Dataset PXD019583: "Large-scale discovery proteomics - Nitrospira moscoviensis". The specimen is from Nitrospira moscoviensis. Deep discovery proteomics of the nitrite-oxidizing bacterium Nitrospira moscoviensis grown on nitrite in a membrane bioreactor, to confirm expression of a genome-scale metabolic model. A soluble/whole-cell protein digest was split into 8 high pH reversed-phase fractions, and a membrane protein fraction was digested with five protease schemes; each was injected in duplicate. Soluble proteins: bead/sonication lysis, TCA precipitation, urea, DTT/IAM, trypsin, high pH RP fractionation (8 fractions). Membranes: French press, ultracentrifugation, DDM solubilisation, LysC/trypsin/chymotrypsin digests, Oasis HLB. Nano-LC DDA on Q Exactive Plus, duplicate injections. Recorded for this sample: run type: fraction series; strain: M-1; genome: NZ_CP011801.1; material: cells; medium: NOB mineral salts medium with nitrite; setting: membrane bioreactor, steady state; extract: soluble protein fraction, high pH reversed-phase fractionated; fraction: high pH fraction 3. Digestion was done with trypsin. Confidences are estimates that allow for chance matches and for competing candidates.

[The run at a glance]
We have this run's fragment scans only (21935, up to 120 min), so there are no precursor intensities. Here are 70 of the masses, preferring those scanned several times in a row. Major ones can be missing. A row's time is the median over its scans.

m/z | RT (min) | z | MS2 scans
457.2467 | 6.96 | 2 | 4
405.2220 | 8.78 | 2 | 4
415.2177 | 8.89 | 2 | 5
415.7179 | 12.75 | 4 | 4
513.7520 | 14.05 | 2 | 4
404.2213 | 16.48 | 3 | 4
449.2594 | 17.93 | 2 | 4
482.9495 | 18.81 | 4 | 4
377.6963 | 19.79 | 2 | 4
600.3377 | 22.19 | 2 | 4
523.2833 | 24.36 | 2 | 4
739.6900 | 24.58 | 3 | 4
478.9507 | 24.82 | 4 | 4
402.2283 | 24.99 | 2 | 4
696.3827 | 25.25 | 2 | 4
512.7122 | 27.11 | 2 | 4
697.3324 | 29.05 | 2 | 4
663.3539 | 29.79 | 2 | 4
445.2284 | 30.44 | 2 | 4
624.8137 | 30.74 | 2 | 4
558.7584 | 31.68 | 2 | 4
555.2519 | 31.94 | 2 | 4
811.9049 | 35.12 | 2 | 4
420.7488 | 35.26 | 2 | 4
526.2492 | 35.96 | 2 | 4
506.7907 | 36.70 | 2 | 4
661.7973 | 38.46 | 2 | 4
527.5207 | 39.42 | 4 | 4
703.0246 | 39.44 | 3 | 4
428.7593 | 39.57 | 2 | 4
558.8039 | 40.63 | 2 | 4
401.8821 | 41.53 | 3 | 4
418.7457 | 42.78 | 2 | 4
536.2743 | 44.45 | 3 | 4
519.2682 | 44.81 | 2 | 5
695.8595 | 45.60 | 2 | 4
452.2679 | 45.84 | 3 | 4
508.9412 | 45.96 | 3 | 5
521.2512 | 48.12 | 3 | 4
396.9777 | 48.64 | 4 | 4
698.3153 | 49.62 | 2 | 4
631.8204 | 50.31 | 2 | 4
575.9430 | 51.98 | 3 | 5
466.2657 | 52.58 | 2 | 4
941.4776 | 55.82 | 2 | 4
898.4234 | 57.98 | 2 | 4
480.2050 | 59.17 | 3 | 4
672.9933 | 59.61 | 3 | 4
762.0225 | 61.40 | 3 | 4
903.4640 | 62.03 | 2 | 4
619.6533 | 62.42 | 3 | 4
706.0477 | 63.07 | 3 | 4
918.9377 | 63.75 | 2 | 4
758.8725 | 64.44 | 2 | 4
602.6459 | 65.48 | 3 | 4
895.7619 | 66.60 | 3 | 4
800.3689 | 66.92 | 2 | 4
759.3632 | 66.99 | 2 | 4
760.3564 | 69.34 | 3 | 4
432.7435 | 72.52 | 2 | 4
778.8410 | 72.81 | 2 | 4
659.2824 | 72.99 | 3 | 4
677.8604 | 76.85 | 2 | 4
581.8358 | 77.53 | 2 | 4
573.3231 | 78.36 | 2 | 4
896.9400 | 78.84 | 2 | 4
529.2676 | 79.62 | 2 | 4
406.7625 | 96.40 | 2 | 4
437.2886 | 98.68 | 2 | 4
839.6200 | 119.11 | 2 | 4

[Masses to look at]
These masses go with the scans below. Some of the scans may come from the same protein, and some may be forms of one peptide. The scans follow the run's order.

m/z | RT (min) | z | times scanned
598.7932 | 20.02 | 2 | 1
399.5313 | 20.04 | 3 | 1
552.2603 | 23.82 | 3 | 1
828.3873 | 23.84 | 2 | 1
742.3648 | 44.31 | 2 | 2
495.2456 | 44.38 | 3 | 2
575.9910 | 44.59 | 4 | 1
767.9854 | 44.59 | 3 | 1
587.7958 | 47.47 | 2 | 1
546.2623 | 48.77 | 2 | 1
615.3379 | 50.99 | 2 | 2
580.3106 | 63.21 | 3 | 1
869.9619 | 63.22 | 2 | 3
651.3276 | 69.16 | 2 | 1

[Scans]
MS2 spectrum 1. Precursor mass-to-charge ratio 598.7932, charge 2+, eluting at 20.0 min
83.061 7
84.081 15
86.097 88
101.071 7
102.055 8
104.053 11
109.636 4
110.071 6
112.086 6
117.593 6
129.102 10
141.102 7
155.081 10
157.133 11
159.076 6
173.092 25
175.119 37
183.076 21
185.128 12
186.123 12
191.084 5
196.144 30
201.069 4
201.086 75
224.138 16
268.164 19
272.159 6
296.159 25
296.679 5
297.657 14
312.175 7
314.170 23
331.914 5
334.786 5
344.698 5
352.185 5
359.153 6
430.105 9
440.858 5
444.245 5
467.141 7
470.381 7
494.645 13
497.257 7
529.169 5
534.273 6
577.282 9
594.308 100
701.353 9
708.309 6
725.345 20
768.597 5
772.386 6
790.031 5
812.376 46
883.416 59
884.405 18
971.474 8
Call: EAIASMPGQHR 0.99
What each peak is:
86.097: immonium L/I
101.071: immonium Q
102.055: a1
104.053: immonium M
110.071: immonium H
112.086: immonium R-17
155.081: internal PG
157.133: internal AI-28
159.076: internal AS
173.092: a2
175.119: y1
183.076: b2-18
185.128: internal AI
201.086: b2
272.159: internal IAS
296.159: b3-18
297.657: y5^2
312.175: y2
314.170: b3
497.257: y4
534.273: y10^2
577.282: y5-17
594.308: y5
725.345: y6
812.376: y7
883.416: y8

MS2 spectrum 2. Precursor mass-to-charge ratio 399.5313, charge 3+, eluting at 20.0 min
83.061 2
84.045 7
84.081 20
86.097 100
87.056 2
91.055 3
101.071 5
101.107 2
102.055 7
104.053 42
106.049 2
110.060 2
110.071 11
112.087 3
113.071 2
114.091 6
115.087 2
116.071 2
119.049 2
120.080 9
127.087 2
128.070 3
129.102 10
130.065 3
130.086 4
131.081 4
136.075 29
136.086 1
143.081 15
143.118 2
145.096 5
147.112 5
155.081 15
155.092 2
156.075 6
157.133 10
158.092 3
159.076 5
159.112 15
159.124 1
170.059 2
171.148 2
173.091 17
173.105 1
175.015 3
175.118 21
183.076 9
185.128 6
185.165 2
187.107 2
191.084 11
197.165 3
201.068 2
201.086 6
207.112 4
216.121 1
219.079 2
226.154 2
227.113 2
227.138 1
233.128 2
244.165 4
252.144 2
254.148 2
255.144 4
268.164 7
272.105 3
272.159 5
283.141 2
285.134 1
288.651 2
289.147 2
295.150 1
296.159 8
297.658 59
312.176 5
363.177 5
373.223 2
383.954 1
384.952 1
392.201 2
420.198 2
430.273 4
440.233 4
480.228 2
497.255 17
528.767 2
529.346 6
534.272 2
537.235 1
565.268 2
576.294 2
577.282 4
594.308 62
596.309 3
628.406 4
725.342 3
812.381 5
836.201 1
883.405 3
The same neutral mass as scan 1, at another charge and at about the same time. Recurring here: scan 1's y1, y2, y4, y5, y5^2, y6, y7 and y10^2.
Call: EAIASMPGQHR 0.99
What each peak is:
84.045: immonium E-18
86.097: immonium L/I
101.071: immonium Q
102.055: a1
104.053: immonium M
110.071: immonium H
112.087: immonium R-17
127.087: internal PG-28
131.081: internal AS-28
155.081: internal PG
157.133: internal AI-28
158.092: y1-17
159.076: internal AS
173.091: a2
175.118: y1
183.076: b2-18
185.128: internal AI
191.084: internal SM-28
201.068: internal SM-18
201.086: b2
219.079: internal SM
254.148: internal IAS-18
272.159: internal IAS
283.141: internal PGQ
289.147: y5-17^2
295.150: y2-17
296.159: b3-18
297.658: y5^2
312.176: y2
363.177: y6^2
420.198: internal PGQH
440.233: y3
480.228: y4-17
497.255: y4
534.272: y10^2
577.282: y5-17
594.308: y5
725.342: y6
812.381: y7

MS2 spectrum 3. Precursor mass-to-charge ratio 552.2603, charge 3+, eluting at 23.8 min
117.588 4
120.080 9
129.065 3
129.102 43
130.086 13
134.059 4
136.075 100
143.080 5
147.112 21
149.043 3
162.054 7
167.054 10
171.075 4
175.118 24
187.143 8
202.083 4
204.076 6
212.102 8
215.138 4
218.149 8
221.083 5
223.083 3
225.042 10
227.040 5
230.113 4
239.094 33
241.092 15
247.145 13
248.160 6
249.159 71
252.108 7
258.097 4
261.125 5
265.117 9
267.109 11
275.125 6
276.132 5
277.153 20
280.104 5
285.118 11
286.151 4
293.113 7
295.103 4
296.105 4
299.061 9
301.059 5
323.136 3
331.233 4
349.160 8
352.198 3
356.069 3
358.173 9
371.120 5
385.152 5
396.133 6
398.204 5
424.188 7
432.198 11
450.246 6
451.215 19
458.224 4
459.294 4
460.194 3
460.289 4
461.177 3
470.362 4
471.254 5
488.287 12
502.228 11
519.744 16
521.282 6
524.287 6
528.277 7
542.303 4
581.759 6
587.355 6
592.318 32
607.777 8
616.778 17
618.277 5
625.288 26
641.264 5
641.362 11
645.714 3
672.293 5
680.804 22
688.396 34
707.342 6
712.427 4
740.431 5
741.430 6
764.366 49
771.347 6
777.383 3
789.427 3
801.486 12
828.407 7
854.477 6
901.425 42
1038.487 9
Call: IYEPNHHGDAAFQR 0.99
What each peak is:
120.080: immonium F
136.075: immonium Y
143.080: internal AA
175.118: y1
212.102: internal PN
249.159: a2
252.108: internal NH
265.117: internal YE-28
275.125: internal HH
276.132: internal FQ
277.153: b2
286.151: y2-17
293.113: internal YE
349.160: internal PNH
450.246: y3
451.215: y8^2
519.744: y9^2
521.282: y4
592.318: y5
616.778: y11-17^2
625.288: y11^2
680.804: y12-18^2
707.342: y6
764.366: y7
771.347: y13^2
901.425: y8
1038.487: y9

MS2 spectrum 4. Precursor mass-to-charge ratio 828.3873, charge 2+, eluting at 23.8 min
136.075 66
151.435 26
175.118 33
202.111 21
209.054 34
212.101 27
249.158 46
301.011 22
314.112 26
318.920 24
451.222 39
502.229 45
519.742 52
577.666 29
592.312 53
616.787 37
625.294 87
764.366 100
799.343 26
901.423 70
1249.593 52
Call: IYEPNHHGDAAFQR picked at isotope +1 0.90
What each peak is:
136.075: immonium Y
175.118: y1
212.101: internal PN
249.158: a2
451.222: y8^2
519.742: y9^2
592.312: y5
616.787: y11-17^2
625.294: y11^2
764.366: y7
901.423: y8
1249.593: y11

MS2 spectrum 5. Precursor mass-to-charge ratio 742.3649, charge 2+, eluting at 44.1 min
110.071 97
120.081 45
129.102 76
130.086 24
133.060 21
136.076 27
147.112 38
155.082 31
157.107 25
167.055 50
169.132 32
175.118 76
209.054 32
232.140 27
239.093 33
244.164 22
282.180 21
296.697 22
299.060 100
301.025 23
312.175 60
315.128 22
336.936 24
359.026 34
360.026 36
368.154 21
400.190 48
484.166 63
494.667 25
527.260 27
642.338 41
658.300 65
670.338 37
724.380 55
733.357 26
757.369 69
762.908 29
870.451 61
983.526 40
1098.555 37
Call: QADADLLVMGTHGR 0.99
What each peak is:
110.071: immonium H
157.107: y1-18
175.118: y1
232.140: y2
315.128: b3
368.154: b4-18
484.166: b5-17
527.260: y5
658.300: y6
733.357: precursor-18^2
757.369: y7
870.451: y8
983.526: y9
1098.555: y10

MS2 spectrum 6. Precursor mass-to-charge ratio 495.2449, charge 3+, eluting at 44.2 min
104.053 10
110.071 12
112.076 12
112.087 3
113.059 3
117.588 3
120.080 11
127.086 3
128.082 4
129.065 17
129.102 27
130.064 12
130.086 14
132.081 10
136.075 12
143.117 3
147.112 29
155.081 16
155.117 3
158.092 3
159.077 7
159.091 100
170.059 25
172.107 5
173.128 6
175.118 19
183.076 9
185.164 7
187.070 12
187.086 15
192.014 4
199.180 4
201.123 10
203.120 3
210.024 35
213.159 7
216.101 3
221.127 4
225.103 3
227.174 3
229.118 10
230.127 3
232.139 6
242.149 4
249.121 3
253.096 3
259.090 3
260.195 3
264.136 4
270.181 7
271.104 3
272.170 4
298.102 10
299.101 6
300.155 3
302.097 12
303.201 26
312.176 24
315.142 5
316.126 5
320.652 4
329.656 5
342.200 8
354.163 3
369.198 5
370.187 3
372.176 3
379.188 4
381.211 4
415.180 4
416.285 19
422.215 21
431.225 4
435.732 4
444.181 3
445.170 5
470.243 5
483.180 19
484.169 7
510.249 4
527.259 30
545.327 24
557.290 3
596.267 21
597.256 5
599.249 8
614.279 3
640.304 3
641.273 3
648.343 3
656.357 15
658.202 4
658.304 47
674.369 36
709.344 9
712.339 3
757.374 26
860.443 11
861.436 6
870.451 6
The same neutral mass as scan 5, at another charge and at about the same time. Recurring here: scan 5's y1, y2, y5, y6, y7 and y8.
Call: QADADLLVMGTHGR 0.99
What each peak is:
104.053: immonium M
110.071: immonium H
112.087: immonium R-17
158.092: y1-17
172.107: a2
175.118: y1
183.076: b2-17
232.139: y2
264.136: y5^2
298.102: b3-17
300.155: internal ADL
302.097: internal DAD
320.652: y6-18^2
329.656: y6^2
342.200: internal DLL
369.198: y3
370.187: y7-18^2
379.188: y7^2
415.180: internal DADL
435.732: y8^2
470.243: y4
483.180: b5-18
484.169: b5-17
527.259: y5
596.267: b6-18
597.256: b6-17
614.279: b6
641.273: y6-17
658.304: y6
709.344: b7-18
757.374: y7
870.451: y8

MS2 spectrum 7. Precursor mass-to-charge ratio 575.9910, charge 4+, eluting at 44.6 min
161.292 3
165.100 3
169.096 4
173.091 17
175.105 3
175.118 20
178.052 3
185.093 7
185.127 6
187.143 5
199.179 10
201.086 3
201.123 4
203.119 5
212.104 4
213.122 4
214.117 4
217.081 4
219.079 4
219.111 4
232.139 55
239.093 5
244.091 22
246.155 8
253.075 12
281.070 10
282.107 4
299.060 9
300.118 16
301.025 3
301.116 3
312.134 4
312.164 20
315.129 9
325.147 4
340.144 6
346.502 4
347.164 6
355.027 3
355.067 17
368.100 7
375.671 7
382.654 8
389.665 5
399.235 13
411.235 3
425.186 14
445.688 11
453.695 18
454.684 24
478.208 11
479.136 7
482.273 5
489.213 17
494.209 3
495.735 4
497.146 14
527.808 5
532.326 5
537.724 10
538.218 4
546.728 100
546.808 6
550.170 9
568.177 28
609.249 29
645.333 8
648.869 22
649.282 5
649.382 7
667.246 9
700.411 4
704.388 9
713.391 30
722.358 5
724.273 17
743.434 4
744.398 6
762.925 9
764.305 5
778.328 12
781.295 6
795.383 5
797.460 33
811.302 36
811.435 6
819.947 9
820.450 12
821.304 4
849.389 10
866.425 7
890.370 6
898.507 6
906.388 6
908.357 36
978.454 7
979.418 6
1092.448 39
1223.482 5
Call: MAHTHAEAGADMVAPSDMMDGR 0.99
What each peak is:
169.096: internal AP
173.091: internal AE-28
175.118: y1
185.093: internal PS
201.086: internal AE
232.139: y2
244.091: internal GAD
282.107: internal PSD-18
300.118: internal PSD
315.129: internal AGAD
325.147: b6^2
340.144: b3
347.164: y3
389.665: b7^2
425.186: b8^2
453.695: b9^2
454.684: y8^2
478.208: y4
489.213: b10^2
537.724: b11-18^2
546.728: b11^2
609.249: y5
649.282: b6
724.273: y6
778.328: b7
811.302: y7
906.388: b9
908.357: y8
1092.448: b11
1223.482: b12

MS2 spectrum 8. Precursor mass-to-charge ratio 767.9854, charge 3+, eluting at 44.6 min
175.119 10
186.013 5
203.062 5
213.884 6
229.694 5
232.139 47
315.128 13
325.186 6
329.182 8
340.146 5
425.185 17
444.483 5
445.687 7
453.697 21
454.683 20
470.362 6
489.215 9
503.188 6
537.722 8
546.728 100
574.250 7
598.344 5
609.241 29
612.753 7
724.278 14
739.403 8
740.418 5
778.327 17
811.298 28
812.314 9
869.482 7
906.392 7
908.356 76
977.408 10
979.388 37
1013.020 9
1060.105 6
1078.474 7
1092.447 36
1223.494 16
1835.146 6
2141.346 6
Call: MAHTHAEAGADMVAPSDMMDGR picked at isotope +1 0.99
What each peak is:
175.119: y1
232.139: y2
315.128: internal AGAD
340.146: b3
425.185: b8^2
445.687: y8-18^2
453.697: b9^2
454.683: y8^2
489.215: b10^2
537.722: b11-18^2
546.728: b11^2
609.241: y5
724.278: y6
778.327: b7
811.298: y7
906.392: b9
908.356: y8
977.408: b10
979.388: y9
1078.474: y10
1092.447: b11
1223.494: b12

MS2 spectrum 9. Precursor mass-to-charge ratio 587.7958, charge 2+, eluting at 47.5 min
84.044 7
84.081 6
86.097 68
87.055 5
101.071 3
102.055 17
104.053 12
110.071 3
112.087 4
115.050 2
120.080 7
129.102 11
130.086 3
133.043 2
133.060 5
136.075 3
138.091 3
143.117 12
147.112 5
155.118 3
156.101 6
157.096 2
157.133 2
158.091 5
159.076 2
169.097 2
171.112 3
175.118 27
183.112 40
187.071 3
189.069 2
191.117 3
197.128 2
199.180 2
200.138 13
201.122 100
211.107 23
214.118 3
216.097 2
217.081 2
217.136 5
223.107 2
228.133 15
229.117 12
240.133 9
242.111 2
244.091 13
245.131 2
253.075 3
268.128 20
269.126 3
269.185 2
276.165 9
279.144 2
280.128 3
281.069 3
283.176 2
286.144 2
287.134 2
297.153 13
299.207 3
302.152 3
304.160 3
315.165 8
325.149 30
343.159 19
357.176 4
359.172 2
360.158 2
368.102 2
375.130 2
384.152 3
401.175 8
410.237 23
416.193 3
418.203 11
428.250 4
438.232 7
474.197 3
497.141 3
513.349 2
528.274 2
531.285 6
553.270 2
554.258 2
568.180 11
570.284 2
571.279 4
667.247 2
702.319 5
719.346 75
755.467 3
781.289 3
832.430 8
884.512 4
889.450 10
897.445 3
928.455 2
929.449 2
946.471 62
Call: EVGGIMGLNER 0.99
What each peak is:
84.044: immonium E-18
86.097: immonium L/I
87.055: immonium N
102.055: a1
104.053: immonium M
112.087: immonium R-17
115.050: internal GG
129.102: internal VG-28
143.117: internal GI-28
157.096: internal VG
158.091: y1-17
171.112: internal GI
175.118: y1
189.069: internal MG
200.138: internal LN-28
201.122: a2
211.107: b2-18
214.118: internal VGG
216.097: internal NE-28
217.136: internal IM-28
228.133: internal LN
229.117: b2
244.091: internal NE
245.131: internal IM
268.128: b3-18
287.134: y2-17
302.152: internal GIM
304.160: y2
315.165: a4
325.149: b4-18
343.159: b4
357.176: internal LNE
359.172: internal GGIM
401.175: y3-17
416.193: internal MGLN
418.203: y3
438.232: b5-18
531.285: y4
571.279: y5-17
702.319: y6-17
719.346: y6
832.430: y7
889.450: y8
928.455: y9-18
929.449: y9-17
946.471: y9

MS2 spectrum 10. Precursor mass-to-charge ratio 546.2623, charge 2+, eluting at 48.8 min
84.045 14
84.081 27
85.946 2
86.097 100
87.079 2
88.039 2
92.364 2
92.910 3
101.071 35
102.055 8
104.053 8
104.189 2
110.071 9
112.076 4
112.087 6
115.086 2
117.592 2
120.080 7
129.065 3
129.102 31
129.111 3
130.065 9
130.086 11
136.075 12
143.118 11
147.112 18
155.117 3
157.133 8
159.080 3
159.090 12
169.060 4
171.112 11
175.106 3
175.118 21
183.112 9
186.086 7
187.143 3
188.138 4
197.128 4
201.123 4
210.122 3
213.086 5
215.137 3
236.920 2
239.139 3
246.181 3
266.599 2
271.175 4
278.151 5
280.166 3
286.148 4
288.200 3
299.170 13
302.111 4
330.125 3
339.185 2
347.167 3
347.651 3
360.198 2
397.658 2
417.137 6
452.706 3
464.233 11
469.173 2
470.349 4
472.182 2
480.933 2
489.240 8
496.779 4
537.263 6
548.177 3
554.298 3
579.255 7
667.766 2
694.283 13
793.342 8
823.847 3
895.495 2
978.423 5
Call: LGQVN(deam)DWMK 0.99
What each peak is:
84.045: immonium Q-17
84.081: immonium K-17
86.097: immonium L/I
88.039: immonium D
101.071: immonium Q
104.053: immonium M
129.102: y1-18
130.086: y1-17
143.118: a2
147.112: y1
159.090: immonium W
171.112: b2
186.086: internal GQ
271.175: a3
278.151: y2
299.170: b3
302.111: internal DW
330.125: internal VN(deam)D
417.137: internal N(deam)DW
464.233: y3
548.177: internal N(deam)DWM
579.255: y4
694.283: y5
793.342: y6
978.423: y8

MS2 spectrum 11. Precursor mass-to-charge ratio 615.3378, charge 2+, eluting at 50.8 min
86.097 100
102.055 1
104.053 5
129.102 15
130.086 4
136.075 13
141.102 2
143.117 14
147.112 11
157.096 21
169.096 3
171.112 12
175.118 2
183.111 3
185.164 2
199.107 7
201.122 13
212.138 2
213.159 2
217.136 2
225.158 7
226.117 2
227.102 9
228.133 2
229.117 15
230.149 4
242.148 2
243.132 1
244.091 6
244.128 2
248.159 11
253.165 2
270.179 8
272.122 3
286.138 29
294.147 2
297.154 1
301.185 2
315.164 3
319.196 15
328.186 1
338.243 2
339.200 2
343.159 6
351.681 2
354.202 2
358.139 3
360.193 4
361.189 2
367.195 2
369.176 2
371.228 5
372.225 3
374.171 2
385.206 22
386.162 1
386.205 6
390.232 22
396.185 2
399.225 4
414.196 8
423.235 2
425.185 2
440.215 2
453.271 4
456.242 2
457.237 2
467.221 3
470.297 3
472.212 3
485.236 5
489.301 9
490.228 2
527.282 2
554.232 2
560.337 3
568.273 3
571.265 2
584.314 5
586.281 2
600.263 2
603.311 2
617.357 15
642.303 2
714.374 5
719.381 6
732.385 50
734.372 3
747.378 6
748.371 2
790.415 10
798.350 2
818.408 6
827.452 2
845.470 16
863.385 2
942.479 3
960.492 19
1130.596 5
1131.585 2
Call: VGLDLN(deam)GAVAATK 0.99
What each peak is:
86.097: immonium L/I
129.102: a2
130.086: y1-17
143.117: internal GL-28
147.112: y1
157.096: b2
171.112: internal GL
201.122: internal LD-28
226.117: internal AAT-18
228.133: internal GAV
229.117: internal LD
230.149: y2-18
242.148: internal AVA
244.091: internal N(deam)GA
244.128: internal AAT
248.159: y2
270.179: b3
286.138: internal GLD
301.185: y3-18
319.196: y3
343.159: internal N(deam)GAV
367.195: b4-18
372.225: y4-18
385.206: b4
390.232: y4
423.235: y9^2
489.301: y5
560.337: y6
617.357: y7
714.374: y8-18
732.385: y8
827.452: y9-18
845.470: y9
942.479: y10-18
960.492: y10
1130.596: y12

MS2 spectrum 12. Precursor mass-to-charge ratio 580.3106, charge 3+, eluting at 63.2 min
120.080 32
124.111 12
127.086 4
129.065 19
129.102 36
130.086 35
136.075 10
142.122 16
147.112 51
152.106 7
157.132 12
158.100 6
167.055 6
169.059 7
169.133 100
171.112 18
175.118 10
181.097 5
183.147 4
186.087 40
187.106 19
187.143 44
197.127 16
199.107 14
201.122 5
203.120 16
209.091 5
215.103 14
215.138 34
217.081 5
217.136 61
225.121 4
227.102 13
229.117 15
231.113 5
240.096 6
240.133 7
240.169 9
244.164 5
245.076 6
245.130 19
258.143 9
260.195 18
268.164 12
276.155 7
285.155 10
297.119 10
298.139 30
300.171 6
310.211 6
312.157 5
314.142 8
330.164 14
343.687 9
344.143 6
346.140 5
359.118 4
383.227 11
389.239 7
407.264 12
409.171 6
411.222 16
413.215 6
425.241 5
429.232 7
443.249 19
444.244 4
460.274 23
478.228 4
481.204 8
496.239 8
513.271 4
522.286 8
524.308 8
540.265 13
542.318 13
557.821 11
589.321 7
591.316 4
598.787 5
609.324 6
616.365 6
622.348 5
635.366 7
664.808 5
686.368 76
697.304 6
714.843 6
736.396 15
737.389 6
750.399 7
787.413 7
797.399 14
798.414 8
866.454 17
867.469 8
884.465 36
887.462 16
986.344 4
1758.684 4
Call: LTLDVGQQPTPEALEK 0.99
What each peak is:
129.102: y1-18
130.086: y1-17
147.112: y1
187.143: a2
197.127: b2-18
215.138: b2
258.143: y2-18
276.155: y2
285.155: internal VGQ
298.139: internal PEA
310.211: b3-18
314.142: internal GQQ
330.164: internal TLD
343.687: y6^2
389.239: y3
411.222: internal PEAL
413.215: internal VGQQ
425.241: b4-18
429.232: internal TLDV
443.249: b4
460.274: y4
496.239: internal PTPEA
524.308: b5-18
540.265: internal PEALE
542.318: b5
589.321: y5
609.324: internal PTPEAL
686.368: y6
787.413: y7
866.454: y8-18
884.465: y8

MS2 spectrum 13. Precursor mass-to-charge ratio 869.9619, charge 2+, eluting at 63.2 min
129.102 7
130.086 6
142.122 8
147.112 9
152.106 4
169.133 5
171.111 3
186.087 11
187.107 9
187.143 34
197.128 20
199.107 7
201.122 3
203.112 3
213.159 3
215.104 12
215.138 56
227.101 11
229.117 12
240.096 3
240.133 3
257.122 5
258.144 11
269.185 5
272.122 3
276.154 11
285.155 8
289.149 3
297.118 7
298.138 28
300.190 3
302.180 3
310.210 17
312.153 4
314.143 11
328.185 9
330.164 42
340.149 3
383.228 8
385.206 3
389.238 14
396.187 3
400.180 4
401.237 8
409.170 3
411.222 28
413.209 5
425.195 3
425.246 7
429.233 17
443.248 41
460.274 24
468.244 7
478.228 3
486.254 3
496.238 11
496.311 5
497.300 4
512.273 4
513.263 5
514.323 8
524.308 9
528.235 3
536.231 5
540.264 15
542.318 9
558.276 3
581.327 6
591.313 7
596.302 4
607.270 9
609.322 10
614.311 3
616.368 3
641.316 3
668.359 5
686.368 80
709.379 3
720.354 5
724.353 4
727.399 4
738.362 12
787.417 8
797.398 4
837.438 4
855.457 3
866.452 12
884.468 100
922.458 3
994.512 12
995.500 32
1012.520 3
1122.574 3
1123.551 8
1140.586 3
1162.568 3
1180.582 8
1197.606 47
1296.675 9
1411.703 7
The same neutral mass as scan 12, at another charge and at about the same time. The peaks in common include scan 12's b5, y1, y2, y3, y4, y6, y7 and y8.
Call: LTLDVGQQPTPEALEK 0.99
What each peak is:
129.102: y1-18
130.086: y1-17
147.112: y1
171.111: internal PT-28
186.087: internal GQ
187.107: internal DV-28
187.143: a2
197.128: b2-18
199.107: internal PT
201.122: internal LD-28
215.104: internal DV
215.138: b2
227.101: internal PE
229.117: internal LD
257.122: internal QQ
258.144: y2-18
272.122: internal DVG
276.154: y2
285.155: internal VGQ
298.138: internal PEA
310.210: b3-18
312.153: internal TLD-18
314.143: internal GQQ
328.185: internal LDV
330.164: internal TLD
385.206: internal LDVG
389.238: y3
400.180: internal DVGQ
411.222: internal PEAL
429.233: internal TLDV
443.248: b4
460.274: y4
496.238: internal PTPEA
514.323: a5
524.308: b5-18
540.264: internal PEALE
542.318: b5
581.327: b6-18
609.322: internal PTPEAL
668.359: y6-18
686.368: y6
709.379: b7-18
727.399: b7
787.417: y7
837.438: b8-18
855.457: b8
866.452: y8-18
884.468: y8
994.512: y9-18
995.500: y9-17
1012.520: y9
1122.574: y10-18
1123.551: y10-17
1140.586: y10
1180.582: y11-17
1197.606: y11
1296.675: y12
1411.703: y13

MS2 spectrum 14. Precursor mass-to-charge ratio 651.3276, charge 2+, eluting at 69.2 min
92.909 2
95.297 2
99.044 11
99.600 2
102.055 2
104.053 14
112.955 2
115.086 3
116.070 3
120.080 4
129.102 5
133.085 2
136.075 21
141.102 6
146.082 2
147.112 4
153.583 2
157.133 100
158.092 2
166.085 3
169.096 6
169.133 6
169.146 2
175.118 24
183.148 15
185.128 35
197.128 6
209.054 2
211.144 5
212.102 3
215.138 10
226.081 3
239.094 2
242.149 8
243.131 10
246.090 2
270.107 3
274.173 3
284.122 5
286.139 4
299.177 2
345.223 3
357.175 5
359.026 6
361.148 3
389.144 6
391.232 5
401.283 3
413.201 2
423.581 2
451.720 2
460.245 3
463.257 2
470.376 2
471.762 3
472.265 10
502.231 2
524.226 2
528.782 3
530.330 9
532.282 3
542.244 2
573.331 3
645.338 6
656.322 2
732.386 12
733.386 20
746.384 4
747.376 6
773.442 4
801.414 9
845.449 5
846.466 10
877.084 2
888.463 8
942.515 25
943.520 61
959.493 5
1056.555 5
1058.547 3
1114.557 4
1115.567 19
Call: GGMPADSILDAVR 0.90
What each peak is:
104.053: immonium M
158.092: y1-17
175.118: y1
246.090: b3
345.223: y3
460.245: y4
528.782: y10^2
573.331: y5
773.442: y7
888.463: y8
959.493: y9
1056.555: y10
Probably mixed in: AIGDPLSDELIR (2+, m/z 649.85): b2 185.128, b3 242.149, b4 357.175, y3 401.283, y6 732.386, y8 942.515, y10 1114.557

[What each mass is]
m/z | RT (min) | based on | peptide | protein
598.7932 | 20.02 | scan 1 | EAIASMPGQHR | hemB
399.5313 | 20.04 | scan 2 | EAIASMPGQHR | hemB
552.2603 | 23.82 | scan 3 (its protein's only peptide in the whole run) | IYEPNHHGDAAFQR | Putative Cytochrome c (A0A0K2GAE6) (rests on one peptide)
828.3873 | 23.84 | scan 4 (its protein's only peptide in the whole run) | IYEPNHHGDAAFQR picked at isotope +1 | Putative Cytochrome c (A0A0K2GAE6) (rests on one peptide)
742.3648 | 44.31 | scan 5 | QADADLLVMGTHGR | Putative Universal stress protein (A0A0K2GHW2)
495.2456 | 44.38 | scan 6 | QADADLLVMGTHGR | Putative Universal stress protein (A0A0K2GHW2)
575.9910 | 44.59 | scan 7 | MAHTHAEAGADMVAPSDMMDGR | hemB
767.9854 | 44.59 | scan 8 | MAHTHAEAGADMVAPSDMMDGR picked at isotope +1 | hemB
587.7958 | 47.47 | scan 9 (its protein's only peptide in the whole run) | EVGGIMGLNER | Putative RNA polymerase sigma-E factor (Sigma-24) (A0A0K2GJ48) (rests on one peptide)
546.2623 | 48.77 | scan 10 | LGQVN(deam)DWMK | aclB
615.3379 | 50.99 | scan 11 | VGLDLN(deam)GAVAATK | aclB
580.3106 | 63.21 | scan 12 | LTLDVGQQPTPEALEK | aclB
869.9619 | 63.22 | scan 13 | LTLDVGQQPTPEALEK | aclB
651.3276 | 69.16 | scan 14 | GGMPADSILDAVR | Putative Universal stress protein (A0A0K2GHW2)

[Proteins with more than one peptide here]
- Scans 1, 2, 7 and 8: 2 peptides of Delta-aminolevulinic acid dehydratase (hemB, A0A0K2GB49). These scans cover residues 45-55 and 150-171 of its 323 residues.
- Scans 5, 6 and 14: 2 peptides of Putative Universal stress protein (NITMOv2_3828, A0A0K2GHW2). These scans cover residues 242-268 of its 321 residues.
- Scans 10, 11, 12 and 13: 3 peptides of ATP-citrate lyase, beta subunit (aclB, A0A0K2G827). These scans cover residues 35-43, 66-78 and 138-153 of its 398 residues.